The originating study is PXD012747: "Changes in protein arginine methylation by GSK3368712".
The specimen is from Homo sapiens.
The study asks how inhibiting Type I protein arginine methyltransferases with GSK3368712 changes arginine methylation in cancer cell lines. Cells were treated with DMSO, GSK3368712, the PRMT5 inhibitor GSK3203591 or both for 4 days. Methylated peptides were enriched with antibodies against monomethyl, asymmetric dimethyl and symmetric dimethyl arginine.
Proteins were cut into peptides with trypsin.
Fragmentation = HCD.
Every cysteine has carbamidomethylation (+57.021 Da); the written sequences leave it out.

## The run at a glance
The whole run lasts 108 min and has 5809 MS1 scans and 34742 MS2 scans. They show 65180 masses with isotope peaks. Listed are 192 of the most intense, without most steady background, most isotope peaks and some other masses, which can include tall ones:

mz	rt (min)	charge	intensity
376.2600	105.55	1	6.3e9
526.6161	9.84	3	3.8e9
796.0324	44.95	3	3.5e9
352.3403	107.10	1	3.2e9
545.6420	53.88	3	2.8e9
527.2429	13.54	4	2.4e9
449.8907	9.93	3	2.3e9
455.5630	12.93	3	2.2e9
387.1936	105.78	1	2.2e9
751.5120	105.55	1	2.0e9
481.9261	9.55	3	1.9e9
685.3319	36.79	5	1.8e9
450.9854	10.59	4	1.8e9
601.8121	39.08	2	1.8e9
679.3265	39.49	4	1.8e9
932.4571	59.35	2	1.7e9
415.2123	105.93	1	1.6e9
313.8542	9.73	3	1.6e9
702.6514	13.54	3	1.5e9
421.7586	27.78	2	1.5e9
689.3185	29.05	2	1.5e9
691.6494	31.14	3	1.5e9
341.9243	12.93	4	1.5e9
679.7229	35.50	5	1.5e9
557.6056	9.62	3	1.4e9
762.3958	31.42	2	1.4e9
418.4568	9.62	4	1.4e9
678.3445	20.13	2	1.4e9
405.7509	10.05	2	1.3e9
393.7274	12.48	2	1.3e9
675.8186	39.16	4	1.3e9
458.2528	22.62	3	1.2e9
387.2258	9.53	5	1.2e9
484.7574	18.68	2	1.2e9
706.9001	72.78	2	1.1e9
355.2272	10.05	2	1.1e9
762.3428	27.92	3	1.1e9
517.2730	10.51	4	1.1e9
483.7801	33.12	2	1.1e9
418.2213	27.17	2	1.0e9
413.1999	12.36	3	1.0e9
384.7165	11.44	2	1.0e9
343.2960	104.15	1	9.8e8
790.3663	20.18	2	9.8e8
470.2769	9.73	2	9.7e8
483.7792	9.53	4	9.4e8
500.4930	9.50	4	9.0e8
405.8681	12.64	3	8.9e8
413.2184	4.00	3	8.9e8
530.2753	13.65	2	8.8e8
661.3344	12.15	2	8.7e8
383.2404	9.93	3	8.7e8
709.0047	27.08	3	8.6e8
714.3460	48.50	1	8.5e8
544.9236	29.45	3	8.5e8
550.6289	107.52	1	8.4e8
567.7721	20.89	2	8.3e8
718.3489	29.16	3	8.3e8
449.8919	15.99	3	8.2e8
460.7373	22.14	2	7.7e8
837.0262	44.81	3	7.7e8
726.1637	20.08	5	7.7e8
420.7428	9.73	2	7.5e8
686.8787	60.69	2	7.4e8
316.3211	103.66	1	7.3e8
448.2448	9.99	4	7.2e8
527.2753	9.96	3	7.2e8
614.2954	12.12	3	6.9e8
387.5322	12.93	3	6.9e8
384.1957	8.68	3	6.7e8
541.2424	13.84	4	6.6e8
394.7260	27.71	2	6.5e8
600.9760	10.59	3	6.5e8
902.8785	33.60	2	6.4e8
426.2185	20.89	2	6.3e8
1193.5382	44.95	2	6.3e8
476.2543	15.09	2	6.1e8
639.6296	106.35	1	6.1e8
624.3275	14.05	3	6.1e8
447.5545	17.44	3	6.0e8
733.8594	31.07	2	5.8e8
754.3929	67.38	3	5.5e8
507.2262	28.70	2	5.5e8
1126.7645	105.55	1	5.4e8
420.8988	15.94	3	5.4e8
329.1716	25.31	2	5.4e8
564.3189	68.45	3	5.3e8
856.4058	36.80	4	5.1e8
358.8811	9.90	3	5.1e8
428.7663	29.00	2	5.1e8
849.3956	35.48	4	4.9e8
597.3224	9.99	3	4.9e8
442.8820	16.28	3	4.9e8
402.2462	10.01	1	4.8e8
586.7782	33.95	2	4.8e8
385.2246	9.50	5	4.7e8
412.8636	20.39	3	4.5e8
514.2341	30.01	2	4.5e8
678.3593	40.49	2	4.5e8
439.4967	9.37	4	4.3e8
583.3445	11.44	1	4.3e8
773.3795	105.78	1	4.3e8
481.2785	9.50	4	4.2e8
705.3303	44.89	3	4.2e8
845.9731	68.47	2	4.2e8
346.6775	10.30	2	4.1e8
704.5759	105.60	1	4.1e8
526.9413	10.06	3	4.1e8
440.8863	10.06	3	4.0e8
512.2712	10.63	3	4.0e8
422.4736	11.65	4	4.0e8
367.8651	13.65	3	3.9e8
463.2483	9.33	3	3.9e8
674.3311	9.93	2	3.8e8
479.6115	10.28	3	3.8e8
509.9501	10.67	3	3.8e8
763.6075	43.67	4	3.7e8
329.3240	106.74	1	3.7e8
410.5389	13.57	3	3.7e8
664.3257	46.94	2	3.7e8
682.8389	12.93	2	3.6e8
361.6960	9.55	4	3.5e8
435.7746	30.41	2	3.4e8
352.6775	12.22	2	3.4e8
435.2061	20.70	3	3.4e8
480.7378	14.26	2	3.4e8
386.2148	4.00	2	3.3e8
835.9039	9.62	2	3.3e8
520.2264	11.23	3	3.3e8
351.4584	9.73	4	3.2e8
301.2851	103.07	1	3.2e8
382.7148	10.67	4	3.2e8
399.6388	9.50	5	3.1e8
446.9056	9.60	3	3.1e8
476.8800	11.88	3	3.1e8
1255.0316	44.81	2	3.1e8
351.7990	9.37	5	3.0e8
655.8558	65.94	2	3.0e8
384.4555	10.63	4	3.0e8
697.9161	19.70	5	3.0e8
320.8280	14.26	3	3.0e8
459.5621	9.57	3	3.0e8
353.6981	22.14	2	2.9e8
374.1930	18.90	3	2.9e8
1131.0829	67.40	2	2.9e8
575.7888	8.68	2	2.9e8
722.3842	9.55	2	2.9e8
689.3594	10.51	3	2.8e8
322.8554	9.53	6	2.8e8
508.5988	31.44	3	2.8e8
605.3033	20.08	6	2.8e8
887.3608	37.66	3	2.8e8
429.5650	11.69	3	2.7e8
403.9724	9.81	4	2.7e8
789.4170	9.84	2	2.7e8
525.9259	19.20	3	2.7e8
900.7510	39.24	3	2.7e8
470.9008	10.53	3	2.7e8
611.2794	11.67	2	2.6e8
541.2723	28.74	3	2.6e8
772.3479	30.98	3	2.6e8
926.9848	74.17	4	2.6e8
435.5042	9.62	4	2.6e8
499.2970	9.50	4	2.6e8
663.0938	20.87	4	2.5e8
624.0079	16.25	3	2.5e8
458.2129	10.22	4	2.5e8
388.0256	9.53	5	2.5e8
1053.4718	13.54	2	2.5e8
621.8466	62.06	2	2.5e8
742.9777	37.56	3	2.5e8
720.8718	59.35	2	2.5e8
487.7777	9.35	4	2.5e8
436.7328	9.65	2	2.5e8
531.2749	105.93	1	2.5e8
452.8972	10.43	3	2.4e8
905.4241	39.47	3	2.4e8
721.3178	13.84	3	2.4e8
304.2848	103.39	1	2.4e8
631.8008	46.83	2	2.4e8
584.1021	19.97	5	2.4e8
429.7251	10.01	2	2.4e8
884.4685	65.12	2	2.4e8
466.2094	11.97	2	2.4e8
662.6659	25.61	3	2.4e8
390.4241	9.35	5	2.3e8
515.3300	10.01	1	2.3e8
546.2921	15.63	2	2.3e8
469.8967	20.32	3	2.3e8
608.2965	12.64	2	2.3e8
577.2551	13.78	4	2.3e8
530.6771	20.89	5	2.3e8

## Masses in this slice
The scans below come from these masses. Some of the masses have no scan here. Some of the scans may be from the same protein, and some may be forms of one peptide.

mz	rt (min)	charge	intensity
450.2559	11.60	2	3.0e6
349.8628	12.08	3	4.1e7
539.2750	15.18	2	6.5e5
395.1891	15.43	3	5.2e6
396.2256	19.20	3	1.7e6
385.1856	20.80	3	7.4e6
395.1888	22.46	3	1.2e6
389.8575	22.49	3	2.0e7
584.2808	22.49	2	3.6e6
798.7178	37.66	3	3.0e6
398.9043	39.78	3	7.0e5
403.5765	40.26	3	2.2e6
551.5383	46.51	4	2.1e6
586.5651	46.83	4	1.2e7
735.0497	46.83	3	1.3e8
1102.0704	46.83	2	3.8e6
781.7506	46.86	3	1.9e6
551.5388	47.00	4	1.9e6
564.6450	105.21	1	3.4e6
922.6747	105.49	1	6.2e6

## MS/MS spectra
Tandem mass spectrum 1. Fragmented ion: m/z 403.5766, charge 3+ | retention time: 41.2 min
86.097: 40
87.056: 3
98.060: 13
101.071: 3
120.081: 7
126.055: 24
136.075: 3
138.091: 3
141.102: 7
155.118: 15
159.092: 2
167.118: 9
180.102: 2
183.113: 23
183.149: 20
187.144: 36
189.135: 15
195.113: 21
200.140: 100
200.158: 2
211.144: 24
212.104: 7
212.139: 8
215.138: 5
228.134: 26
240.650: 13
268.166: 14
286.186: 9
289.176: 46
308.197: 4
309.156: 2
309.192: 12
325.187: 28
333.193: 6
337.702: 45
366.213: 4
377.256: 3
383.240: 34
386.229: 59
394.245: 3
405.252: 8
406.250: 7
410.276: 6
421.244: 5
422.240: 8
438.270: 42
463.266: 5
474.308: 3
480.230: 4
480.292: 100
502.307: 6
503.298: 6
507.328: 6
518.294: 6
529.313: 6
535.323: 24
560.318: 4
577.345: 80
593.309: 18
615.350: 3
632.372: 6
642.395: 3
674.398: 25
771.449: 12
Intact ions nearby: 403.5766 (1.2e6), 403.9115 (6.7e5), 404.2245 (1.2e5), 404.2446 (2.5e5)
First choice: NLPLPPPPPPR[+14.0157]
Confidence: confident, 99%
Peak labels:
86.097: 40 (L/I immonium)
87.056: 3 (a1+)
98.060: 13 (n/a)
101.071: 3 (n/a)
120.081: 7 (n/a)
126.055: 24 (n/a)
136.075: 3 (n/a)
138.091: 3 (n/a)
141.102: 7 (n/a)
155.118: 15 (n/a)
159.092: 2 (n/a)
167.118: 9 (int(PP-CO))
180.102: 2 (n/a)
183.113: 23 (n/a)
183.149: 20 (int(LP-CO))
187.144: 36 (n/a)
189.135: 15 (y1+)
195.113: 21 (int(PP))
200.140: 100 (a2+)
200.158: 2 (n/a)
211.144: 24 (int(LP))
212.104: 7 (n/a)
212.139: 8 (n/a)
215.138: 5 (n/a)
228.134: 26 (b2+)
240.650: 13 (y4++)
268.166: 14 (n/a)
286.186: 9 (y2+)
289.176: 46 (y5++)
308.197: 4 (int(PLP))
309.156: 2 (n/a)
309.192: 12 (n/a)
325.187: 28 (b3+)
333.193: 6 (n/a)
337.702: 45 (y6++)
366.213: 4 (y3-NH3+)
377.256: 3 (n/a)
383.240: 34 (y3+)
386.229: 59 (y7++)
394.245: 3 (n/a)
405.252: 8 (int(PLPP))
406.250: 7 (n/a)
410.276: 6 (a4+)
421.244: 5 (b4-NH3+)
422.240: 8 (n/a)
438.270: 42 (b4+)
463.266: 5 (y4-NH3+)
474.308: 3 (n/a)
480.230: 4 (n/a)
480.292: 100 (y4+)
502.307: 6 (n/a)
503.298: 6 (n/a)
507.328: 6 (a5+)
518.294: 6 (b5-NH3+)
529.313: 6 (n/a)
535.323: 24 (b5+)
560.318: 4 (y5-NH3+)
577.345: 80 (y5+)
593.309: 18 (n/a)
615.350: 3 (b6-NH3+)
632.372: 6 (b6+)
642.395: 3 (n/a)
674.398: 25 (y6+)
771.449: 12 (y7+)

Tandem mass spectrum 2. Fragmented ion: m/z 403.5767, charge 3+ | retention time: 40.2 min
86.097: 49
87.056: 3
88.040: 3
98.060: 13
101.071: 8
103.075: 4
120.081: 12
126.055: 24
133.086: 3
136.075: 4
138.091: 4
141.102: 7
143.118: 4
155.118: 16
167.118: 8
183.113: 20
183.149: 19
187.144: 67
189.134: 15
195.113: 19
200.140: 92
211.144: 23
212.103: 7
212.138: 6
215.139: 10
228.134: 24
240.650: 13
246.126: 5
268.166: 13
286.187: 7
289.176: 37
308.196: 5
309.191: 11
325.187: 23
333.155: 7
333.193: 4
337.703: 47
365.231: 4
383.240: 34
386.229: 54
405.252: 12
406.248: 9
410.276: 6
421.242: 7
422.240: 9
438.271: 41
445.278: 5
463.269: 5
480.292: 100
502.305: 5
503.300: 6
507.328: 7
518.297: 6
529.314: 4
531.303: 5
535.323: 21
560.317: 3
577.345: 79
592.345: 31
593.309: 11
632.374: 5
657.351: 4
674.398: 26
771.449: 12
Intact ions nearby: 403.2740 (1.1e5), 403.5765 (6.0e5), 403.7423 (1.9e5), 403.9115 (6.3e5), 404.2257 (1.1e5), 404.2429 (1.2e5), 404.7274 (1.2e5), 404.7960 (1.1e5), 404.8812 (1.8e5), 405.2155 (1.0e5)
The same precursor as scan 1. Shared peaks include scan 1's y4+, y4++, y5+, y5++, y6+, y6++, y7+ and y7++.
First choice: NLPLPPPPPPR[+14.0157]
Confidence: confident, 99%
Peak labels:
86.097: 49 (L/I immonium)
87.056: 3 (a1+)
88.040: 3 (n/a)
98.060: 13 (n/a)
101.071: 8 (n/a)
103.075: 4 (n/a)
120.081: 12 (n/a)
126.055: 24 (n/a)
133.086: 3 (n/a)
136.075: 4 (n/a)
138.091: 4 (n/a)
141.102: 7 (n/a)
143.118: 4 (n/a)
155.118: 16 (n/a)
167.118: 8 (int(PP-CO))
183.113: 20 (n/a)
183.149: 19 (int(LP-CO))
187.144: 67 (n/a)
189.134: 15 (y1+)
195.113: 19 (int(PP))
200.140: 92 (a2+)
211.144: 23 (int(LP))
212.103: 7 (n/a)
212.138: 6 (n/a)
215.139: 10 (n/a)
228.134: 24 (b2+)
240.650: 13 (y4++)
246.126: 5 (n/a)
268.166: 13 (n/a)
286.187: 7 (y2+)
289.176: 37 (y5++)
308.196: 5 (int(PLP))
309.191: 11 (n/a)
325.187: 23 (b3+)
333.155: 7 (n/a)
333.193: 4 (n/a)
337.703: 47 (y6++)
365.231: 4 (y3-H2O+)
383.240: 34 (y3+)
386.229: 54 (y7++)
405.252: 12 (int(PLPP))
406.248: 9 (n/a)
410.276: 6 (a4+)
421.242: 7 (b4-NH3+)
422.240: 9 (n/a)
438.271: 41 (b4+)
445.278: 5 (n/a)
463.269: 5 (y4-NH3+)
480.292: 100 (y4+)
502.305: 5 (int(PLPPP))
503.300: 6 (n/a)
507.328: 7 (a5+)
518.297: 6 (b5-NH3+)
529.314: 4 (n/a)
531.303: 5 (n/a)
535.323: 21 (b5+)
560.317: 3 (y5-NH3+)
577.345: 79 (y5+)
592.345: 31 (n/a)
593.309: 11 (n/a)
632.374: 5 (b6+)
657.351: 4 (n/a)
674.398: 26 (y6+)
771.449: 12 (y7+)

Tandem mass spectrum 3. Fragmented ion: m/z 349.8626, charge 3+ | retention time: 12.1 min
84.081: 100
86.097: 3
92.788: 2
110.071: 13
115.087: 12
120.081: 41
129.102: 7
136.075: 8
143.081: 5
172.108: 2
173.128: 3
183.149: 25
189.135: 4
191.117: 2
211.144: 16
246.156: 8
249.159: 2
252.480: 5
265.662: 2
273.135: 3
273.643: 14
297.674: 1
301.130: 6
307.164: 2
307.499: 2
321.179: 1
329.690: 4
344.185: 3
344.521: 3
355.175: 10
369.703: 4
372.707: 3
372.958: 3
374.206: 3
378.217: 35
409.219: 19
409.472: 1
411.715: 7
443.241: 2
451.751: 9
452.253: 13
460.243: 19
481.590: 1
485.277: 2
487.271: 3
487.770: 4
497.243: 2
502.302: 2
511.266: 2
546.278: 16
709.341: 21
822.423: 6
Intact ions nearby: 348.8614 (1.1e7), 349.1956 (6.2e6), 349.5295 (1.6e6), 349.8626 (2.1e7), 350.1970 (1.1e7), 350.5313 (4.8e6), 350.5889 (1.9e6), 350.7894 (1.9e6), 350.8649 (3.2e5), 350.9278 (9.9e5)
First choice: KPLYHYGR[+14.0157]
Confidence: confident, 99%
Peak labels:
84.081: 100 (K-NH3 immonium)
86.097: 3 (L/I immonium)
92.788: 2 (n/a)
110.071: 13 (H immonium)
115.087: 12 (n/a)
120.081: 41 (n/a)
129.102: 7 (n/a)
136.075: 8 (Y immonium)
143.081: 5 (n/a)
172.108: 2 (y1-NH3+)
173.128: 3 (n/a)
183.149: 25 (n/a)
189.135: 4 (y1+)
191.117: 2 (n/a)
211.144: 16 (n/a)
246.156: 8 (y2+)
249.159: 2 (n/a)
252.480: 5 (n/a)
265.662: 2 (n/a)
273.135: 3 (n/a)
273.643: 14 (y4++)
297.674: 1 (n/a)
301.130: 6 (n/a)
307.164: 2 (y7+++)
307.499: 2 (n/a)
321.179: 1 (n/a)
329.690: 4 (n/a)
344.185: 3 (p-NH3+++)
344.521: 3 (p-NH3+++ iso1)
355.175: 10 (y5++)
369.703: 4 (n/a)
372.707: 3 (n/a)
372.958: 3 (n/a)
374.206: 3 (int(PLY))
378.217: 35 (n/a)
409.219: 19 (y3+)
409.472: 1 (n/a)
411.715: 7 (y6++)
443.241: 2 (n/a)
451.751: 9 (n/a)
452.253: 13 (n/a)
460.243: 19 (y7++)
481.590: 1 (n/a)
485.277: 2 (b4-NH3+)
487.271: 3 (n/a)
487.770: 4 (n/a)
497.243: 2 (n/a)
502.302: 2 (b4+)
511.266: 2 (int(PLYH))
546.278: 16 (y4+)
709.341: 21 (y5+)
822.423: 6 (y6+)

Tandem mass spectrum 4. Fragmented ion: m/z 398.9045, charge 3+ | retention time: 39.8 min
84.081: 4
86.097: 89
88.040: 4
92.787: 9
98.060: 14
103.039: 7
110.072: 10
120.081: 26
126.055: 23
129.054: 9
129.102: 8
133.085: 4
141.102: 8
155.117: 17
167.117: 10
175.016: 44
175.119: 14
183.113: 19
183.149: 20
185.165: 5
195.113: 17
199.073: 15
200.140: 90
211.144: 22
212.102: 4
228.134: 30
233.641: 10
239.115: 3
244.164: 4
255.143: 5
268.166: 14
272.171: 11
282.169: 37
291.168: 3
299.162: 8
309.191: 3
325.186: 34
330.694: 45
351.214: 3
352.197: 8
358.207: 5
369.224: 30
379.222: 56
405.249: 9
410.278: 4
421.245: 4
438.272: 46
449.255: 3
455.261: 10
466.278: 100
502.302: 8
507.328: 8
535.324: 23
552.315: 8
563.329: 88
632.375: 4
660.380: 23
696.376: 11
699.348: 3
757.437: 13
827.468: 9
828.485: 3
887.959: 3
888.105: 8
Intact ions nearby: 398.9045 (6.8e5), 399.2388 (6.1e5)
Compared with scan 1, this peptide measures about 14.02 Da lighter. Shared peaks include scan 1's b2+, b3+, b4+, b5+ and b6+. Shifted by that mass, divided by the ion's charge: scan 1's y1+ to 175.119, y2+ to 272.171, y3+ to 369.224, y4+ to 466.278, y4++ to 233.641.
First choice: NLPLPPPPPPR
Confidence: confident, 99%
Peak labels:
84.081: 4 (n/a)
86.097: 89 (L/I immonium)
88.040: 4 (n/a)
92.787: 9 (n/a)
98.060: 14 (n/a)
103.039: 7 (n/a)
110.072: 10 (n/a)
120.081: 26 (n/a)
126.055: 23 (n/a)
129.054: 9 (n/a)
129.102: 8 (n/a)
133.085: 4 (n/a)
141.102: 8 (n/a)
155.117: 17 (n/a)
167.117: 10 (int(PP-CO))
175.016: 44 (n/a)
175.119: 14 (y1+)
183.113: 19 (n/a)
183.149: 20 (int(LP-CO))
185.165: 5 (n/a)
195.113: 17 (int(PP))
199.073: 15 (n/a)
200.140: 90 (a2+)
211.144: 22 (int(LP))
212.102: 4 (n/a)
228.134: 30 (b2+)
233.641: 10 (y4++)
239.115: 3 (n/a)
244.164: 4 (n/a)
255.143: 5 (y2-NH3+)
268.166: 14 (n/a)
272.171: 11 (y2+)
282.169: 37 (y5++)
291.168: 3 (n/a)
299.162: 8 (n/a)
309.191: 3 (n/a)
325.186: 34 (b3+)
330.694: 45 (y6++)
351.214: 3 (y3-H2O+)
352.197: 8 (y3-NH3+)
358.207: 5 (n/a)
369.224: 30 (y3+)
379.222: 56 (y7++)
405.249: 9 (int(PLPP))
410.278: 4 (a4+)
421.245: 4 (b4-NH3+)
438.272: 46 (b4+)
449.255: 3 (y4-NH3+)
455.261: 10 (n/a)
466.278: 100 (y4+)
502.302: 8 (int(PLPPP))
507.328: 8 (a5+)
535.324: 23 (b5+)
552.315: 8 (n/a)
563.329: 88 (y5+)
632.375: 4 (b6+)
660.380: 23 (y6+)
696.376: 11 (n/a)
699.348: 3 (n/a)
757.437: 13 (y7+)
827.468: 9 (n/a)
828.485: 3 (n/a)
887.959: 3 (n/a)
888.105: 8 (n/a)

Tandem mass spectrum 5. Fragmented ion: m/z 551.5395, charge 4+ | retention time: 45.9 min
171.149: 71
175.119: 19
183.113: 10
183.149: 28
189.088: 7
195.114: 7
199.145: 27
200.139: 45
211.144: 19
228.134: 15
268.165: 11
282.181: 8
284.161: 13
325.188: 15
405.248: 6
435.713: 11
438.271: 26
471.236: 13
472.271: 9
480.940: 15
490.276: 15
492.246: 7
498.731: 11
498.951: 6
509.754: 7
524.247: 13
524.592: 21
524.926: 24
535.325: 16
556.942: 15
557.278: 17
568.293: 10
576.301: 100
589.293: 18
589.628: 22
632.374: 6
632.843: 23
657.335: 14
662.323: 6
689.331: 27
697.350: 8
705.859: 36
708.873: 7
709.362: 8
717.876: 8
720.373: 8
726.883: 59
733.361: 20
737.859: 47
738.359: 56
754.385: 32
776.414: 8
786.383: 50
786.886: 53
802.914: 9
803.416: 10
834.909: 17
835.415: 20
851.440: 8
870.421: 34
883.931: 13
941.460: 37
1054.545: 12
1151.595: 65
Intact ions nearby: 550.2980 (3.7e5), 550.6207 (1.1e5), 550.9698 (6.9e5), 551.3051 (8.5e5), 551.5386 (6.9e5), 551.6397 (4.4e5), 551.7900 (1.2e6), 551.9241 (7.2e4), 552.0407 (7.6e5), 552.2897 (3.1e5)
Against scan 2, the neutral mass is about 994.42 Da heavier. Shared peaks include scan 2's b2+, b3+, b4+, b5+ and b6+. Moved by the same mass, divided by the ion's charge: that scan's y4++ to 737.859 (y13++ here), y5++ to 786.383 (y14++ here), y6++ to 834.909 (y15++ here).
First choice: NLPLPPPPPPR[+14.0157]GGDLM[+15.9949]AYDR
Confidence: fairly confident, 90%
Peak labels:
171.149: 71 (n/a)
175.119: 19 (y1+)
183.113: 10 (n/a)
183.149: 28 (n/a)
189.088: 7 (n/a)
195.114: 7 (n/a)
199.145: 27 (n/a)
200.139: 45 (a2+)
211.144: 19 (n/a)
228.134: 15 (b2+)
268.165: 11 (n/a)
282.181: 8 (n/a)
284.161: 13 (n/a)
325.188: 15 (b3+)
405.248: 6 (int(PLPP))
435.713: 11 (n/a)
438.271: 26 (b4+)
471.236: 13 (n/a)
472.271: 9 (n/a)
480.940: 15 (n/a)
490.276: 15 (n/a)
492.246: 7 (y13+++)
498.731: 11 (n/a)
498.951: 6 (n/a)
509.754: 7 (n/a)
524.247: 13 (y4+)
524.592: 21 (y14+++)
524.926: 24 (y14+++ iso1)
535.325: 16 (b5+)
556.942: 15 (y15+++)
557.278: 17 (y15+++ iso1)
568.293: 10 (n/a)
576.301: 100 (n/a)
589.293: 18 (y16+++)
589.628: 22 (y16+++ iso1)
632.374: 6 (b6+)
632.843: 23 (n/a)
657.335: 14 (y12-CH4SO++)
662.323: 6 (n/a)
689.331: 27 (y12++)
697.350: 8 (n/a)
705.859: 36 (y13-CH4SO++)
708.873: 7 (n/a)
709.362: 8 (n/a)
717.876: 8 (n/a)
720.373: 8 (n/a)
726.883: 59 (n/a)
733.361: 20 (n/a)
737.859: 47 (y13++)
738.359: 56 (y13++ iso1)
754.385: 32 (y14-CH4SO++)
776.414: 8 (n/a)
786.383: 50 (y14++)
786.886: 53 (y14++ iso1)
802.914: 9 (y15-CH4SO++)
803.416: 10 (y15-CH4SO++ iso1)
834.909: 17 (y15++)
835.415: 20 (y15++ iso1)
851.440: 8 (n/a)
870.421: 34 (n/a)
883.931: 13 (n/a)
941.460: 37 (n/a)
1054.545: 12 (n/a)
1151.595: 65 (n/a)

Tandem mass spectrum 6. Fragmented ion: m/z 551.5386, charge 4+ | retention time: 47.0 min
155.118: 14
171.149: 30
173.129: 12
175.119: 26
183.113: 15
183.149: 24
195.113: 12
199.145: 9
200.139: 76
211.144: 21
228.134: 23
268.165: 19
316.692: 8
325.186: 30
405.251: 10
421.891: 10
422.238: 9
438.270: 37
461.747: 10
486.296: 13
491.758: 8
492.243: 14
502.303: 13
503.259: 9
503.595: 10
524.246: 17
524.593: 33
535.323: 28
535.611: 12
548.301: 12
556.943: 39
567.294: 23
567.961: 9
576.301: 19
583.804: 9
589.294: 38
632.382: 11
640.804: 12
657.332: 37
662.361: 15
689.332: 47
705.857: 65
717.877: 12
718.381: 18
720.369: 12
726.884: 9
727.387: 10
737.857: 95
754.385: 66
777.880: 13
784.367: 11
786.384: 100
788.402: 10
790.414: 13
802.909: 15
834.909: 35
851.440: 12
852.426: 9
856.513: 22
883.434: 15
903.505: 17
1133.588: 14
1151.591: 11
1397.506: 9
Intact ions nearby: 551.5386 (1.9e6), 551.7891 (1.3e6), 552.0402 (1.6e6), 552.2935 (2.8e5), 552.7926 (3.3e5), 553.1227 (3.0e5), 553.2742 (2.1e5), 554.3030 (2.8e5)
The same precursor as scan 5. Recurring here: that scan's y12++, y13++, y13+++, y14++, y14+++, y15++, y15+++ and y16+++.
First choice: NLPLPPPPPPR[+14.0157]GGDLM[+15.9949]AYDR
Confidence: confident, 99%
Peak labels:
155.118: 14 (n/a)
171.149: 30 (n/a)
173.129: 12 (n/a)
175.119: 26 (y1+)
183.113: 15 (n/a)
183.149: 24 (int(LP-CO))
195.113: 12 (int(PP))
199.145: 9 (n/a)
200.139: 76 (a2+)
211.144: 21 (int(LP))
228.134: 23 (b2+)
268.165: 19 (n/a)
316.692: 8 (n/a)
325.186: 30 (b3+)
405.251: 10 (int(PLPP))
421.891: 10 (n/a)
422.238: 9 (n/a)
438.270: 37 (b4+)
461.747: 10 (n/a)
486.296: 13 (n/a)
491.758: 8 (n/a)
492.243: 14 (y13+++)
502.303: 13 (int(PLPPP))
503.259: 9 (n/a)
503.595: 10 (n/a)
524.246: 17 (y4+)
524.593: 33 (y14+++)
535.323: 28 (b5+)
535.611: 12 (n/a)
548.301: 12 (n/a)
556.943: 39 (y15+++)
567.294: 23 (n/a)
567.961: 9 (n/a)
576.301: 19 (n/a)
583.804: 9 (n/a)
589.294: 38 (y16+++)
632.382: 11 (b6+)
640.804: 12 (y11++)
657.332: 37 (y12-CH4SO++)
662.361: 15 (n/a)
689.332: 47 (y12++)
705.857: 65 (y13-CH4SO++)
717.877: 12 (n/a)
718.381: 18 (n/a)
720.369: 12 (y6-CH4SO+)
726.884: 9 (n/a)
727.387: 10 (n/a)
737.857: 95 (y13++)
754.385: 66 (y14-CH4SO++)
777.880: 13 (n/a)
784.367: 11 (y6+)
786.384: 100 (y14++)
788.402: 10 (n/a)
790.414: 13 (n/a)
802.909: 15 (y15-CH4SO++)
834.909: 35 (y15++)
851.440: 12 (y16-CH4SO++)
852.426: 9 (n/a)
856.513: 22 (n/a)
883.434: 15 (y16++)
903.505: 17 (n/a)
1133.588: 14 (n/a)
1151.591: 11 (n/a)
1397.506: 9 (n/a)

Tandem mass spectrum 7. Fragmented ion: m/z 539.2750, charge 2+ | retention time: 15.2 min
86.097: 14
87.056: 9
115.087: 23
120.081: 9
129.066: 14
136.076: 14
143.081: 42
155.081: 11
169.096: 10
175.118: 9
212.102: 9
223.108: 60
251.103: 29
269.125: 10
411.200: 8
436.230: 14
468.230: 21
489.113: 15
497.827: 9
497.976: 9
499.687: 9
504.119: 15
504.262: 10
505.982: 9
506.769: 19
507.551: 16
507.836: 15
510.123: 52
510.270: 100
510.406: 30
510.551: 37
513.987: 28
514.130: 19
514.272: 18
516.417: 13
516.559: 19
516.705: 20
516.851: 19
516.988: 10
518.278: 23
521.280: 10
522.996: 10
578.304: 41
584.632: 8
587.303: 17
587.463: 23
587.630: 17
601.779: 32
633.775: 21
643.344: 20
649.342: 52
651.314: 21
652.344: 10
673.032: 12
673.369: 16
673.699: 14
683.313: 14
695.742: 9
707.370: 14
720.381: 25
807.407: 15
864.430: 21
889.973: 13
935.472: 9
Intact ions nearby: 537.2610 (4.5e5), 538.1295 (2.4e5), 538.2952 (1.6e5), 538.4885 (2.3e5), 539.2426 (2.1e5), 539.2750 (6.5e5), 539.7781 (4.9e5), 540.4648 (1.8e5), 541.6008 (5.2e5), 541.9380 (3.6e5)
First choice: AAAGSAAGGFQR[+14.0157]
Confidence: confident, 99%
Peak labels:
86.097: 14 (n/a)
87.056: 9 (n/a)
115.087: 23 (a2+)
120.081: 9 (F immonium)
129.066: 14 (n/a)
136.076: 14 (n/a)
143.081: 42 (b2+)
155.081: 11 (n/a)
169.096: 10 (n/a)
175.118: 9 (n/a)
212.102: 9 (n/a)
223.108: 60 (n/a)
251.103: 29 (n/a)
269.125: 10 (n/a)
411.200: 8 (b6-H2O+)
436.230: 14 (n/a)
468.230: 21 (y10++)
489.113: 15 (n/a)
497.827: 9 (n/a)
497.976: 9 (n/a)
499.687: 9 (n/a)
504.119: 15 (n/a)
504.262: 10 (y4-NH3+)
505.982: 9 (n/a)
506.769: 19 (n/a)
507.551: 16 (n/a)
507.836: 15 (n/a)
510.123: 52 (n/a)
510.270: 100 (n/a)
510.406: 30 (n/a)
510.551: 37 (n/a)
513.987: 28 (n/a)
514.130: 19 (n/a)
514.272: 18 (n/a)
516.417: 13 (n/a)
516.559: 19 (n/a)
516.705: 20 (n/a)
516.851: 19 (n/a)
516.988: 10 (n/a)
518.278: 23 (n/a)
521.280: 10 (y4+)
522.996: 10 (n/a)
578.304: 41 (y5+)
584.632: 8 (n/a)
587.303: 17 (n/a)
587.463: 23 (n/a)
587.630: 17 (n/a)
601.779: 32 (n/a)
633.775: 21 (n/a)
643.344: 20 (n/a)
649.342: 52 (y6+)
651.314: 21 (n/a)
652.344: 10 (n/a)
673.032: 12 (n/a)
673.369: 16 (n/a)
673.699: 14 (n/a)
683.313: 14 (n/a)
695.742: 9 (n/a)
707.370: 14 (n/a)
720.381: 25 (y7+)
807.407: 15 (y8+)
864.430: 21 (y9+)
889.973: 13 (n/a)
935.472: 9 (y10+)

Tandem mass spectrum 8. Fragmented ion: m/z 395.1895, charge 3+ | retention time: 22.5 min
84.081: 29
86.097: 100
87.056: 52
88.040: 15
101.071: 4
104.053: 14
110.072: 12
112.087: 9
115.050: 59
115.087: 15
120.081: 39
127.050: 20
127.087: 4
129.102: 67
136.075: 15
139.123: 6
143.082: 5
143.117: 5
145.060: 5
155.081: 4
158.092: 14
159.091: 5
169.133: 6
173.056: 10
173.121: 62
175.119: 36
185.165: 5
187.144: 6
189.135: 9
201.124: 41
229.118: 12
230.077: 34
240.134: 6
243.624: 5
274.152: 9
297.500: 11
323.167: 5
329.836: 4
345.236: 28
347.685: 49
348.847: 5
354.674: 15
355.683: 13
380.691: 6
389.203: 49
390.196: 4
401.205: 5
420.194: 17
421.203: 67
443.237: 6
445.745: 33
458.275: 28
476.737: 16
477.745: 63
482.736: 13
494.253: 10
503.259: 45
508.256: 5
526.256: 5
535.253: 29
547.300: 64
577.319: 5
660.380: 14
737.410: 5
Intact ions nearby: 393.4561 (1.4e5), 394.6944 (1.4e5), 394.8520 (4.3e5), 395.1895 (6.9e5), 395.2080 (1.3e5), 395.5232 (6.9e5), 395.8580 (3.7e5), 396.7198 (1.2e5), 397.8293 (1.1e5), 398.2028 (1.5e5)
First choice: GGDLM[+15.9949]AYDR[+14.0157]R
Confidence: confident, 98%
Peak labels:
84.081: 29 (n/a)
86.097: 100 (L/I immonium)
87.056: 52 (a2+)
88.040: 15 (D immonium)
101.071: 4 (n/a)
104.053: 14 (M immonium)
110.072: 12 (n/a)
112.087: 9 (R-NH3 immonium)
115.050: 59 (b2+)
115.087: 15 (n/a)
120.081: 39 (n/a)
127.050: 20 (n/a)
127.087: 4 (n/a)
129.102: 67 (n/a)
136.075: 15 (Y immonium)
139.123: 6 (n/a)
143.082: 5 (n/a)
143.117: 5 (n/a)
145.060: 5 (int(GD-CO))
155.081: 4 (n/a)
158.092: 14 (y1-NH3+)
159.091: 5 (n/a)
169.133: 6 (n/a)
173.056: 10 (int(GD))
173.121: 62 (y2++)
175.119: 36 (y1+)
185.165: 5 (n/a)
187.144: 6 (n/a)
189.135: 9 (n/a)
201.124: 41 (int(DL-CO))
229.118: 12 (int(DL))
230.077: 34 (b3+)
240.134: 6 (n/a)
243.624: 5 (n/a)
274.152: 9 (n/a)
297.500: 11 (n/a)
323.167: 5 (n/a)
329.836: 4 (n/a)
345.236: 28 (y2+)
347.685: 49 (y5++)
348.847: 5 (n/a)
354.674: 15 (n/a)
355.683: 13 (n/a)
380.691: 6 (n/a)
389.203: 49 (y6-CH4SO++)
390.196: 4 (n/a)
401.205: 5 (n/a)
420.194: 17 (n/a)
421.203: 67 (y6++)
443.237: 6 (y3-NH3+)
445.745: 33 (y7-CH4SO++)
458.275: 28 (n/a)
476.737: 16 (n/a)
477.745: 63 (y7++)
482.736: 13 (n/a)
494.253: 10 (n/a)
503.259: 45 (y8-CH4SO++)
508.256: 5 (n/a)
526.256: 5 (y8-H2O++)
535.253: 29 (y8++)
547.300: 64 (n/a)
577.319: 5 (n/a)
660.380: 14 (n/a)
737.410: 5 (n/a)

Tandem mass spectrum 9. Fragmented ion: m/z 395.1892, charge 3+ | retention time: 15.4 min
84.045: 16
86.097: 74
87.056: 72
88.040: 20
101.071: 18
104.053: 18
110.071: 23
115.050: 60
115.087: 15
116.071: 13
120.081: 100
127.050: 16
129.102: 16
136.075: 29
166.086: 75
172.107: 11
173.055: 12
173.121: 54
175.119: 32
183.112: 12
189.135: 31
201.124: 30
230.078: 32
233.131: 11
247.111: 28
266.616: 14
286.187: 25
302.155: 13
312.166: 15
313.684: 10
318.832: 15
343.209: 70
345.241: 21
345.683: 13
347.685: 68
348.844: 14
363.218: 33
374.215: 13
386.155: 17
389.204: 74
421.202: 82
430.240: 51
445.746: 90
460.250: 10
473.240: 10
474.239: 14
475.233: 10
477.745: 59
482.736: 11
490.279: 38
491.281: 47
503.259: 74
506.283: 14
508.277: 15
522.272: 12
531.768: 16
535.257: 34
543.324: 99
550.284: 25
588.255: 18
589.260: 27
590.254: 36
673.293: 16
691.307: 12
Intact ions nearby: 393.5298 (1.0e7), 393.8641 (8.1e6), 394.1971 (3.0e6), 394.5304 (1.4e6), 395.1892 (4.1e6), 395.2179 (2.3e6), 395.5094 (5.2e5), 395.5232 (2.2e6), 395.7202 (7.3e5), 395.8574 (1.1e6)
Same precursor as scan 8, but 7 min earlier. Shared peaks include that scan's b2+, b3+, y1+, y2++, y5++, y6++, y7++ and y8++.
First choice: GGDLM[+15.9949]AYDR[+14.0157]R
Confidence: leaning, 75%
Alternatives: GGDLM[+15.9949]AYDRR[+14.0157] [doubtful, 25%]
Peak labels (first sequence):
84.045: 16 (n/a)
86.097: 74 (L/I immonium)
87.056: 72 (a2+)
88.040: 20 (D immonium)
101.071: 18 (n/a)
104.053: 18 (M immonium)
110.071: 23 (n/a)
115.050: 60 (b2+)
115.087: 15 (n/a)
116.071: 13 (n/a)
120.081: 100 (n/a)
127.050: 16 (n/a)
129.102: 16 (n/a)
136.075: 29 (Y immonium)
166.086: 75 (n/a)
172.107: 11 (n/a)
173.055: 12 (n/a)
173.121: 54 (y2++)
175.119: 32 (y1+)
183.112: 12 (n/a)
189.135: 31 (n/a)
201.124: 30 (n/a)
230.078: 32 (b3+)
233.131: 11 (n/a)
247.111: 28 (n/a)
266.616: 14 (n/a)
286.187: 25 (n/a)
302.155: 13 (n/a)
312.166: 15 (y4++)
313.684: 10 (n/a)
318.832: 15 (y7+++)
343.209: 70 (n/a)
345.241: 21 (n/a)
345.683: 13 (n/a)
347.685: 68 (y5++)
348.844: 14 (n/a)
363.218: 33 (n/a)
374.215: 13 (n/a)
386.155: 17 (n/a)
389.204: 74 (y6-CH4SO++)
421.202: 82 (y6++)
430.240: 51 (n/a)
445.746: 90 (y7-CH4SO++)
460.250: 10 (n/a)
473.240: 10 (n/a)
474.239: 14 (n/a)
475.233: 10 (n/a)
477.745: 59 (y7++)
482.736: 11 (n/a)
490.279: 38 (n/a)
491.281: 47 (n/a)
503.259: 74 (y8-CH4SO++)
506.283: 14 (n/a)
508.277: 15 (n/a)
522.272: 12 (n/a)
531.768: 16 (n/a)
535.257: 34 (y8++)
543.324: 99 (n/a)
550.284: 25 (n/a)
588.255: 18 (n/a)
589.260: 27 (n/a)
590.254: 36 (n/a)
673.293: 16 (n/a)
691.307: 12 (n/a)

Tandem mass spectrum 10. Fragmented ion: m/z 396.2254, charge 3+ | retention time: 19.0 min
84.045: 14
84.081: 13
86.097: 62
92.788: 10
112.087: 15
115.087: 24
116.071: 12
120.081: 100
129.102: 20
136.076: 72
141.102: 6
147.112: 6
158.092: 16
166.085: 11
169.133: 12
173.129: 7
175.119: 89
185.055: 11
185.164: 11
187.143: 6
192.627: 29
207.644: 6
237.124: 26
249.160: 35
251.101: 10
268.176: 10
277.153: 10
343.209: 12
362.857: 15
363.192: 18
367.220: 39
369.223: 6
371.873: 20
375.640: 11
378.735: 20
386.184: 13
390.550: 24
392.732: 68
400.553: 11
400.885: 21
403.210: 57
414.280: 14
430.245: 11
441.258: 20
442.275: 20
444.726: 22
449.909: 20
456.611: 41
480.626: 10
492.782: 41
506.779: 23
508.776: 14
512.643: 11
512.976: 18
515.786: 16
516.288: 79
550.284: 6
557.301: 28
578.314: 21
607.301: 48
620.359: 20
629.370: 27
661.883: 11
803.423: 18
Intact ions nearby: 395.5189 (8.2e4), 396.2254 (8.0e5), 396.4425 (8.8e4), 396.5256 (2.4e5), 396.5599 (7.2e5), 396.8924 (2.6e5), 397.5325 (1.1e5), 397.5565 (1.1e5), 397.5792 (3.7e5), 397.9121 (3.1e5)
First choice: R[+14.0157]GRPVGFPMR
Confidence: tentative, 55%
Alternatives: RGR[+14.0157]PVGFPMR [tentative, 40%]
Peak labels (first sequence):
84.045: 14 (n/a)
84.081: 13 (n/a)
86.097: 62 (n/a)
92.788: 10 (n/a)
112.087: 15 (R-NH3 immonium)
115.087: 24 (n/a)
116.071: 12 (n/a)
120.081: 100 (F immonium)
129.102: 20 (n/a)
136.076: 72 (n/a)
141.102: 6 (n/a)
147.112: 6 (n/a)
158.092: 16 (y1-NH3+)
166.085: 11 (n/a)
169.133: 12 (n/a)
173.129: 7 (n/a)
175.119: 89 (y1+)
185.055: 11 (n/a)
185.164: 11 (n/a)
187.143: 6 (n/a)
192.627: 29 (b3++)
207.644: 6 (n/a)
237.124: 26 (n/a)
249.160: 35 (n/a)
251.101: 10 (n/a)
268.176: 10 (n/a)
277.153: 10 (n/a)
343.209: 12 (n/a)
362.857: 15 (n/a)
363.192: 18 (n/a)
367.220: 39 (b3-NH3+)
369.223: 6 (n/a)
371.873: 20 (n/a)
375.640: 11 (n/a)
378.735: 20 (n/a)
386.184: 13 (y3-NH3+)
390.550: 24 (p-NH3+++)
392.732: 68 (b7++)
400.553: 11 (n/a)
400.885: 21 (n/a)
403.210: 57 (y3+)
414.280: 14 (n/a)
430.245: 11 (n/a)
441.258: 20 (b8++)
442.275: 20 (n/a)
444.726: 22 (n/a)
449.909: 20 (n/a)
456.611: 41 (n/a)
480.626: 10 (n/a)
492.782: 41 (n/a)
506.779: 23 (b9++)
508.776: 14 (y9++)
512.643: 11 (n/a)
512.976: 18 (n/a)
515.786: 16 (n/a)
516.288: 79 (n/a)
550.284: 6 (y4+)
557.301: 28 (n/a)
578.314: 21 (n/a)
607.301: 48 (y5+)
620.359: 20 (b6-NH3+)
629.370: 27 (n/a)
661.883: 11 (n/a)
803.423: 18 (y7+)

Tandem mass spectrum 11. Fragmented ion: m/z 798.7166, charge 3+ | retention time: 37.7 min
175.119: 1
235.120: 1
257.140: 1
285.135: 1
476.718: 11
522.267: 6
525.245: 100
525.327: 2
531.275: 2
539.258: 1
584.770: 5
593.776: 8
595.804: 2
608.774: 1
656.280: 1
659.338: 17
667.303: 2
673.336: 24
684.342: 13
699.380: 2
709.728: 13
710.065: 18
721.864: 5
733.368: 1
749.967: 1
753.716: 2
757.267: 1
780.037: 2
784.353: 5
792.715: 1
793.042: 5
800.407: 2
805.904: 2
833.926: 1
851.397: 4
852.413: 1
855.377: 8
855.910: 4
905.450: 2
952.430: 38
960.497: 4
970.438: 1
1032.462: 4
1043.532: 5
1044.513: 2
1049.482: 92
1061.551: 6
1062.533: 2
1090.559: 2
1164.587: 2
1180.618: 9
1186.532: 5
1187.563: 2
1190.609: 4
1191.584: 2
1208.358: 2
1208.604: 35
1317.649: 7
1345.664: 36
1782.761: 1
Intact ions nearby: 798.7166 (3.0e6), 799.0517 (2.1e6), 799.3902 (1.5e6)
First choice: IGGGR[+14.0157]GGDLYTFHPPAGAGCTYR
Confidence: confident, 99%
Peak labels:
175.119: 1 (y1+)
235.120: 1 (int(HP))
257.140: 1 (int(FH-CO))
285.135: 1 (int(FH))
476.718: 11 (y9++)
522.267: 6 (b11-H2O++)
525.245: 100 (y10++)
525.327: 2 (n/a)
531.275: 2 (b11++)
539.258: 1 (n/a)
584.770: 5 (y11-H2O++)
593.776: 8 (y11++)
595.804: 2 (b12-H2O++)
608.774: 1 (n/a)
656.280: 1 (y5+)
659.338: 17 (n/a)
667.303: 2 (y12++)
673.336: 24 (b13++)
684.342: 13 (b8+)
699.380: 2 (n/a)
709.728: 13 (n/a)
710.065: 18 (n/a)
721.864: 5 (b14++)
733.368: 1 (n/a)
749.967: 1 (n/a)
753.716: 2 (n/a)
757.267: 1 (n/a)
780.037: 2 (n/a)
784.353: 5 (y7+)
792.715: 1 (p-H2O+++)
793.042: 5 (p-NH3+++)
800.407: 2 (n/a)
805.904: 2 (b16++)
833.926: 1 (n/a)
851.397: 4 (n/a)
852.413: 1 (n/a)
855.377: 8 (y8+)
855.910: 4 (y15++)
905.450: 2 (n/a)
952.430: 38 (y9+)
960.497: 4 (b10+)
970.438: 1 (y18++)
1032.462: 4 (y10-NH3+)
1043.532: 5 (b11-H2O+)
1044.513: 2 (b11-NH3+)
1049.482: 92 (y10+)
1061.551: 6 (b11+)
1062.533: 2 (n/a)
1090.559: 2 (n/a)
1164.587: 2 (n/a)
1180.618: 9 (a12+)
1186.532: 5 (y11+)
1187.563: 2 (n/a)
1190.609: 4 (b12-H2O+)
1191.584: 2 (b12-NH3+)
1208.358: 2 (n/a)
1208.604: 35 (b12+)
1317.649: 7 (n/a)
1345.664: 36 (b13+)
1782.761: 1 (n/a)

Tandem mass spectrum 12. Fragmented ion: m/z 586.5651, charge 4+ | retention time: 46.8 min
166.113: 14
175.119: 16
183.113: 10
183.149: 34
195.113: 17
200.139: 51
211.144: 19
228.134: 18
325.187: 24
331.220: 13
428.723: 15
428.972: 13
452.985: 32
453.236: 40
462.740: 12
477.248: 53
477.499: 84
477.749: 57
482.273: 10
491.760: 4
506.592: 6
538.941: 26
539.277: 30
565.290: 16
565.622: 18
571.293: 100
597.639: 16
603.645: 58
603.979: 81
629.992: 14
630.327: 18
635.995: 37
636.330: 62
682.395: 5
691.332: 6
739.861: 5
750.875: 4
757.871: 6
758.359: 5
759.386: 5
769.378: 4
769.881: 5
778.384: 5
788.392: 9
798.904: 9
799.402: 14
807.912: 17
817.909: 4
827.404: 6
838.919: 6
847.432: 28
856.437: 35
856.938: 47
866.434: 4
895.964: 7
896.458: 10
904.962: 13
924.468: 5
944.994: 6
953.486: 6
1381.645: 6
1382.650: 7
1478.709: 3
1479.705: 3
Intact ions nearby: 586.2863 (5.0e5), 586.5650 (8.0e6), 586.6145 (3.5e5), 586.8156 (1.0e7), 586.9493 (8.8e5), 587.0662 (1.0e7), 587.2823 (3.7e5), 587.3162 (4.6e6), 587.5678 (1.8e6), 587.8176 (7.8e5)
Compared with scan 2, the neutral mass is about 1134.52 Da heavier. Recurring here: that scan's b2+ and b3+. Moved by the same mass, divided by the ion's charge: scan 2's y4++ to 807.912 (y14++ here), y5++ to 856.437 (y15++ here), y6++ to 904.962 (y16++ here), y7++ to 953.486 (y17++ here).
First choice: NLPLPPPPPPR[+14.0157]GGDLMAYDRR
Confidence: confident, 99%
Peak labels:
166.113: 14 (y2++)
175.119: 16 (y1+)
183.113: 10 (n/a)
183.149: 34 (int(LP-CO))
195.113: 17 (int(PP))
200.139: 51 (a2+)
211.144: 19 (int(LP))
228.134: 18 (b2+)
325.187: 24 (b3+)
331.220: 13 (y2+)
428.723: 15 (n/a)
428.972: 13 (n/a)
452.985: 32 (n/a)
453.236: 40 (n/a)
462.740: 12 (y7++)
477.248: 53 (n/a)
477.499: 84 (n/a)
477.749: 57 (n/a)
482.273: 10 (n/a)
491.760: 4 (n/a)
506.592: 6 (y13+++)
538.941: 26 (y14+++)
539.277: 30 (y14+++ iso1)
565.290: 16 (n/a)
565.622: 18 (n/a)
571.293: 100 (y15+++)
597.639: 16 (n/a)
603.645: 58 (y16+++)
603.979: 81 (y16+++ iso1)
629.992: 14 (n/a)
630.327: 18 (n/a)
635.995: 37 (y17+++)
636.330: 62 (y17+++ iso1)
682.395: 5 (n/a)
691.332: 6 (n/a)
739.861: 5 (n/a)
750.875: 4 (y13-NH3++)
757.871: 6 (n/a)
758.359: 5 (n/a)
759.386: 5 (y13++)
769.378: 4 (n/a)
769.881: 5 (n/a)
778.384: 5 (n/a)
788.392: 9 (n/a)
798.904: 9 (y14-H2O++)
799.402: 14 (y14-NH3++)
807.912: 17 (y14++)
817.909: 4 (n/a)
827.404: 6 (n/a)
838.919: 6 (n/a)
847.432: 28 (y15-H2O++)
856.437: 35 (y15++)
856.938: 47 (y15++ iso1)
866.434: 4 (n/a)
895.964: 7 (y16-H2O++)
896.458: 10 (y16-NH3++)
904.962: 13 (y16++)
924.468: 5 (y7+)
944.994: 6 (n/a)
953.486: 6 (y17++)
1381.645: 6 (n/a)
1382.650: 7 (n/a)
1478.709: 3 (n/a)
1479.705: 3 (n/a)

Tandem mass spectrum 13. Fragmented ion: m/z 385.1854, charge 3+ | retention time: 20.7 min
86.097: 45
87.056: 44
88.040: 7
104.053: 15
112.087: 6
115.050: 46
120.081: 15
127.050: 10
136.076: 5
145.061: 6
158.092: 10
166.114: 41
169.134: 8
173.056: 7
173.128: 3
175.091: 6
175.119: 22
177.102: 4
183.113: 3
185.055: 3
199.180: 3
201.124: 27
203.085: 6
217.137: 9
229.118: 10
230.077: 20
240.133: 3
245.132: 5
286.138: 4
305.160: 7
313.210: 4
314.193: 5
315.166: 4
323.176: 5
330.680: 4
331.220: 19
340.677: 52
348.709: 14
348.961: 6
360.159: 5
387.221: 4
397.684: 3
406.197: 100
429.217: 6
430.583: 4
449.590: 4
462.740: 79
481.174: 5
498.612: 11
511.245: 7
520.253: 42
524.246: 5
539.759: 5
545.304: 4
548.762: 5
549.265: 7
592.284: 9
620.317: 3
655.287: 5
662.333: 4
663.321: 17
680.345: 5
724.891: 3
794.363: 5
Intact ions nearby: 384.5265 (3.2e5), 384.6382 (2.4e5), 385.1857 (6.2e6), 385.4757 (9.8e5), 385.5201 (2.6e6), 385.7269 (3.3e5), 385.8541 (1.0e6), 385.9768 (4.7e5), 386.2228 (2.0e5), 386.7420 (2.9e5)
Against scan 8, the neutral mass is about 30.01 Da lighter. The peaks in common include scan 8's b2+, b3+ and y1+. Shifted by that mass, divided by the ion's charge: scan 8's y6++ to 406.197, y7++ to 462.740, y8++ to 520.253.
First choice: GGDLMAYDRR
Confidence: confident, 99%
Peak labels:
86.097: 45 (L/I immonium)
87.056: 44 (a2+)
88.040: 7 (D immonium)
104.053: 15 (M immonium)
112.087: 6 (R-NH3 immonium)
115.050: 46 (b2+)
120.081: 15 (n/a)
127.050: 10 (n/a)
136.076: 5 (Y immonium)
145.061: 6 (int(GD-CO))
158.092: 10 (y1-NH3+)
166.114: 41 (y2++)
169.134: 8 (n/a)
173.056: 7 (int(GD))
173.128: 3 (n/a)
175.091: 6 (int(MA-CO))
175.119: 22 (y1+)
177.102: 4 (n/a)
183.113: 3 (n/a)
185.055: 3 (n/a)
199.180: 3 (n/a)
201.124: 27 (int(DL-CO))
203.085: 6 (int(MA))
217.137: 9 (int(LM-CO))
229.118: 10 (int(DL))
230.077: 20 (b3+)
240.133: 3 (n/a)
245.132: 5 (int(LM))
286.138: 4 (int(GDL))
305.160: 7 (y4++)
313.210: 4 (y2-H2O+)
314.193: 5 (y2-NH3+)
315.166: 4 (n/a)
323.176: 5 (n/a)
330.680: 4 (n/a)
331.220: 19 (y2+)
340.677: 52 (y5++)
348.709: 14 (n/a)
348.961: 6 (n/a)
360.159: 5 (int(DLM))
387.221: 4 (n/a)
397.684: 3 (y6-NH3++)
406.197: 100 (y6++)
429.217: 6 (y3-NH3+)
430.583: 4 (n/a)
449.590: 4 (n/a)
462.740: 79 (y7++)
481.174: 5 (int(MAYD))
498.612: 11 (n/a)
511.245: 7 (y8-H2O++)
520.253: 42 (y8++)
524.246: 5 (n/a)
539.759: 5 (y9-H2O++)
545.304: 4 (n/a)
548.762: 5 (y9++)
549.265: 7 (n/a)
592.284: 9 (y4-NH3+)
620.317: 3 (n/a)
655.287: 5 (n/a)
662.333: 4 (y5-H2O+)
663.321: 17 (y5-NH3+)
680.345: 5 (y5+)
724.891: 3 (n/a)
794.363: 5 (y6-NH3+)

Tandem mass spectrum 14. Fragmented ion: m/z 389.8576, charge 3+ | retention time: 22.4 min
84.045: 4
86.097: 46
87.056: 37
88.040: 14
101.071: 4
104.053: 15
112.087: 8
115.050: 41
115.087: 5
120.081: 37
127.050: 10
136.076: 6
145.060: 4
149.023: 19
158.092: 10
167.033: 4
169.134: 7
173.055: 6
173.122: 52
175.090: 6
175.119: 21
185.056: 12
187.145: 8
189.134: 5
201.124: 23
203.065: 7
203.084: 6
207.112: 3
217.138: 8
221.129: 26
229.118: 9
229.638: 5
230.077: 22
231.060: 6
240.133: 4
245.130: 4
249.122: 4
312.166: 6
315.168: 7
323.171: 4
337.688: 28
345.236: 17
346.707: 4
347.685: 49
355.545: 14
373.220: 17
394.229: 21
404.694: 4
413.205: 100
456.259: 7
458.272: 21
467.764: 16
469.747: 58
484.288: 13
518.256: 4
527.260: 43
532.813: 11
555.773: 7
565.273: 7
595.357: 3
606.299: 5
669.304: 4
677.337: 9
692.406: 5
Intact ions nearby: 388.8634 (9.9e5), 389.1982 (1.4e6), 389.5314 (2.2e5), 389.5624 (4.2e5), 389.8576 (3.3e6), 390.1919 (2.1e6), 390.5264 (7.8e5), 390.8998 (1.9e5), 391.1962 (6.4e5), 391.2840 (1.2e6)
Compared with scan 13, the neutral mass is about 14.02 Da heavier. Recurring here: scan 13's b2+, b3+ and y1+. Shifted by that mass, divided by the ion's charge: scan 13's y2+ to 345.236, y2++ to 173.122, y4++ to 312.166, y5++ to 347.685, y6++ to 413.205.
First choice: GGDLMAYDR[+14.0157]R
Confidence: confident, 98%
Peak labels:
84.045: 4 (n/a)
86.097: 46 (L/I immonium)
87.056: 37 (a2+)
88.040: 14 (D immonium)
101.071: 4 (n/a)
104.053: 15 (M immonium)
112.087: 8 (R-NH3 immonium)
115.050: 41 (b2+)
115.087: 5 (n/a)
120.081: 37 (n/a)
127.050: 10 (n/a)
136.076: 6 (Y immonium)
145.060: 4 (int(GD-CO))
149.023: 19 (n/a)
158.092: 10 (y1-NH3+)
167.033: 4 (n/a)
169.134: 7 (n/a)
173.055: 6 (int(GD))
173.122: 52 (y2++)
175.090: 6 (int(MA-CO))
175.119: 21 (y1+)
185.056: 12 (n/a)
187.145: 8 (n/a)
189.134: 5 (n/a)
201.124: 23 (int(DL-CO))
203.065: 7 (n/a)
203.084: 6 (int(MA))
207.112: 3 (n/a)
217.138: 8 (int(LM-CO))
221.129: 26 (n/a)
229.118: 9 (int(DL))
229.638: 5 (n/a)
230.077: 22 (b3+)
231.060: 6 (n/a)
240.133: 4 (n/a)
245.130: 4 (int(LM))
249.122: 4 (n/a)
312.166: 6 (y4++)
315.168: 7 (n/a)
323.171: 4 (n/a)
337.688: 28 (n/a)
345.236: 17 (y2+)
346.707: 4 (n/a)
347.685: 49 (y5++)
355.545: 14 (n/a)
373.220: 17 (n/a)
394.229: 21 (n/a)
404.694: 4 (y6-NH3++)
413.205: 100 (y6++)
456.259: 7 (n/a)
458.272: 21 (n/a)
467.764: 16 (n/a)
469.747: 58 (y7++)
484.288: 13 (n/a)
518.256: 4 (y8-H2O++)
527.260: 43 (y8++)
532.813: 11 (n/a)
555.773: 7 (y9++)
565.273: 7 (n/a)
595.357: 3 (n/a)
606.299: 5 (y4-NH3+)
669.304: 4 (n/a)
677.337: 9 (y5-NH3+)
692.406: 5 (n/a)

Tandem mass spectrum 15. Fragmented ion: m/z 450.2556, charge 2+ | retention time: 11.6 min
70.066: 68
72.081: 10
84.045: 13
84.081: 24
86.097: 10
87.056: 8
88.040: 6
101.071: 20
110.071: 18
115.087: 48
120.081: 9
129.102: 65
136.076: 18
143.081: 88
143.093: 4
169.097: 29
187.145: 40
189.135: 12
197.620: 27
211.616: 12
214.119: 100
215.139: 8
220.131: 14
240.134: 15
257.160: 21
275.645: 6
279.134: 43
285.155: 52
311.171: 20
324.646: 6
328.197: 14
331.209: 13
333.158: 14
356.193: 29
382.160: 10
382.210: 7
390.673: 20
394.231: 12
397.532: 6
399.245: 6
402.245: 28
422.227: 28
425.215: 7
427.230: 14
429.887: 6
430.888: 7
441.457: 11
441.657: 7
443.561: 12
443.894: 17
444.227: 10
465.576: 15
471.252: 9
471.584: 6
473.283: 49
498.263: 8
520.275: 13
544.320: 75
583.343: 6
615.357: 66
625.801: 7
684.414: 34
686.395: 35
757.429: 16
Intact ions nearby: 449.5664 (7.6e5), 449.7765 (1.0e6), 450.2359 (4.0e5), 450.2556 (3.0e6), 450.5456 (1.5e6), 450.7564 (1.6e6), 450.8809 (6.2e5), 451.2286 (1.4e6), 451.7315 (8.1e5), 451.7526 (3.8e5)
First choice: AAAAAAAAAAR[+14.0157]
Confidence: confident, 99%
Peak labels:
70.066: 68 (n/a)
72.081: 10 (n/a)
84.045: 13 (n/a)
84.081: 24 (n/a)
86.097: 10 (n/a)
87.056: 8 (n/a)
88.040: 6 (n/a)
101.071: 20 (n/a)
110.071: 18 (n/a)
115.087: 48 (a2+)
120.081: 9 (n/a)
129.102: 65 (n/a)
136.076: 18 (n/a)
143.081: 88 (b2+)
143.093: 4 (n/a)
169.097: 29 (n/a)
187.145: 40 (n/a)
189.135: 12 (y1+)
197.620: 27 (n/a)
211.616: 12 (n/a)
214.119: 100 (b3+)
215.139: 8 (n/a)
220.131: 14 (n/a)
240.134: 15 (n/a)
257.160: 21 (a4+)
275.645: 6 (n/a)
279.134: 43 (n/a)
285.155: 52 (b4+)
311.171: 20 (n/a)
324.646: 6 (n/a)
328.197: 14 (a5+)
331.209: 13 (y3+)
333.158: 14 (n/a)
356.193: 29 (b5+)
382.160: 10 (n/a)
382.210: 7 (n/a)
390.673: 20 (n/a)
394.231: 12 (n/a)
397.532: 6 (n/a)
399.245: 6 (n/a)
402.245: 28 (y4+)
422.227: 28 (n/a)
425.215: 7 (n/a)
427.230: 14 (b6+)
429.887: 6 (n/a)
430.888: 7 (n/a)
441.457: 11 (n/a)
441.657: 7 (n/a)
443.561: 12 (n/a)
443.894: 17 (n/a)
444.227: 10 (n/a)
465.576: 15 (n/a)
471.252: 9 (n/a)
471.584: 6 (n/a)
473.283: 49 (y5+)
498.263: 8 (b7+)
520.275: 13 (n/a)
544.320: 75 (y6+)
583.343: 6 (n/a)
615.357: 66 (y7+)
625.801: 7 (n/a)
684.414: 34 (n/a)
686.395: 35 (y8+)
757.429: 16 (y9+)

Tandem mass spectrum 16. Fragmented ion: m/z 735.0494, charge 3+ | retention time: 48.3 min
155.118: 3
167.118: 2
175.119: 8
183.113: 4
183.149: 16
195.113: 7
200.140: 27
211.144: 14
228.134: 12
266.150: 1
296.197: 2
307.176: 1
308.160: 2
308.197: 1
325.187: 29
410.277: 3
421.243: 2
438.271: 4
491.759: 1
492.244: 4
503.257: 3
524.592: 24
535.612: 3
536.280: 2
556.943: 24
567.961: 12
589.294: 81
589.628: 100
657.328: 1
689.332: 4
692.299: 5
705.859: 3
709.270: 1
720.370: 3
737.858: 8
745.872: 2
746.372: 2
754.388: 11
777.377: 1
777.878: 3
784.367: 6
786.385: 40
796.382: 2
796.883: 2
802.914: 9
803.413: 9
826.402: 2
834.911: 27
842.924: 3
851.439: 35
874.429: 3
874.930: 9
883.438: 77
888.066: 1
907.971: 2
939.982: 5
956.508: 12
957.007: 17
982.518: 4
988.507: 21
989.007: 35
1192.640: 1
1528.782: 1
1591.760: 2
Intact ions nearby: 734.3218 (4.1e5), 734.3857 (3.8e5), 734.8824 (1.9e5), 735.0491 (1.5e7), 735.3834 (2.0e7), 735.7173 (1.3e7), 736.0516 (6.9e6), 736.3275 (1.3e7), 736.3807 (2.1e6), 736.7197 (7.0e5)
The same neutral mass as scan 6, at another charge. The peaks in common include scan 6's b4+, y1+, y6+, y12++, y13++, y14++, y15++ and y16++.
First choice: NLPLPPPPPPR[+14.0157]GGDLM[+15.9949]AYDR
Confidence: fairly confident, 90%
Peak labels:
155.118: 3 (n/a)
167.118: 2 (n/a)
175.119: 8 (y1+)
183.113: 4 (n/a)
183.149: 16 (n/a)
195.113: 7 (n/a)
200.140: 27 (a2+)
211.144: 14 (n/a)
228.134: 12 (b2+)
266.150: 1 (n/a)
296.197: 2 (n/a)
307.176: 1 (b3-H2O+)
308.160: 2 (b3-NH3+)
308.197: 1 (int(PLP))
325.187: 29 (b3+)
410.277: 3 (a4+)
421.243: 2 (b4-NH3+)
438.271: 4 (b4+)
491.759: 1 (n/a)
492.244: 4 (n/a)
503.257: 3 (n/a)
524.592: 24 (n/a)
535.612: 3 (n/a)
536.280: 2 (n/a)
556.943: 24 (n/a)
567.961: 12 (n/a)
589.294: 81 (n/a)
589.628: 100 (n/a)
657.328: 1 (n/a)
689.332: 4 (y12++)
692.299: 5 (n/a)
705.859: 3 (y13-CH4SO++)
709.270: 1 (n/a)
720.370: 3 (y6-CH4SO+)
737.858: 8 (y13++)
745.872: 2 (n/a)
746.372: 2 (n/a)
754.388: 11 (y14-CH4SO++)
777.377: 1 (y14-H2O++)
777.878: 3 (y14-NH3++)
784.367: 6 (y6+)
786.385: 40 (y14++)
796.382: 2 (n/a)
796.883: 2 (n/a)
802.914: 9 (y15-CH4SO++)
803.413: 9 (y15-CH4SO++ iso1)
826.402: 2 (y15-NH3++)
834.911: 27 (y15++)
842.924: 3 (n/a)
851.439: 35 (y16-CH4SO++)
874.429: 3 (y16-H2O++)
874.930: 9 (y16-NH3++)
883.438: 77 (y16++)
888.066: 1 (n/a)
907.971: 2 (n/a)
939.982: 5 (y17++)
956.508: 12 (y18-CH4SO++)
957.007: 17 (y18-CH4SO++ iso1)
982.518: 4 (n/a)
988.507: 21 (y18++)
989.007: 35 (y18++ iso1)
1192.640: 1 (n/a)
1528.782: 1 (n/a)
1591.760: 2 (n/a)

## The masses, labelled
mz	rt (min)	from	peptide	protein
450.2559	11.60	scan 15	AAAAAAAAAAR[+14.0157]	ARID1B (or a close relative)
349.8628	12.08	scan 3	KPLYHYGR[+14.0157]	MINK1
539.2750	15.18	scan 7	AAAGSAAGGFQR[+14.0157]	ARID1B
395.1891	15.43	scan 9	GGDLM[+15.9949]AYDR[+14.0157]R (site uncertain)	HNRNPK
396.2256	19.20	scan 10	R[+14.0157]GRPVGFPMR (site uncertain)	HNRNPK
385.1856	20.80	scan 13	GGDLMAYDRR	HNRNPK
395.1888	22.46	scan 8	GGDLM[+15.9949]AYDR[+14.0157]R	HNRNPK
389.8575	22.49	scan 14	GGDLMAYDR[+14.0157]R	HNRNPK
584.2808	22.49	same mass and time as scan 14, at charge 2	GGDLMAYDR[+14.0157]R	HNRNPK
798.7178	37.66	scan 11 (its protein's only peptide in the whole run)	IGGGR[+14.0157]GGDLYTFHPPAGAGCTYR	TCF19 (rests on one peptide)
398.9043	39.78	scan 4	NLPLPPPPPPR	HNRNPK
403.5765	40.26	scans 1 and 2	NLPLPPPPPPR[+14.0157]	HNRNPK
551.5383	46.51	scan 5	NLPLPPPPPPR[+14.0157]GGDLM[+15.9949]AYDR	HNRNPK
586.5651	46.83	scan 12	NLPLPPPPPPR[+14.0157]GGDLMAYDRR	HNRNPK
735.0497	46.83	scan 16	NLPLPPPPPPR[+14.0157]GGDLM[+15.9949]AYDR	HNRNPK
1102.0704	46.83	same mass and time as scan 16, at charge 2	NLPLPPPPPPR[+14.0157]GGDLM[+15.9949]AYDR	HNRNPK
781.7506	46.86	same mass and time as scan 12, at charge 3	NLPLPPPPPPR[+14.0157]GGDLMAYDRR	HNRNPK
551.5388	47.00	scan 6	NLPLPPPPPPR[+14.0157]GGDLM[+15.9949]AYDR	HNRNPK
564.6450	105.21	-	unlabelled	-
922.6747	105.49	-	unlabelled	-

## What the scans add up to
- Scans 1, 2, 4, 5, 6, 8, 9, 10, 12, 13, 14 and 16: 5 peptides of Heterogeneous nuclear ribonucleoprotein K (HNRNPK, P61978). These scans cover residues 247-256 and 306-326 of its 463 residues.
- Scans 7 and 15: 2 peptides of AT-rich interactive domain-containing protein 1B (ARID1B, Q8NFD5). These scans cover residues 5-15 and 476-487 of its 2319 residues. 1 of the peptides could also come from a close relative.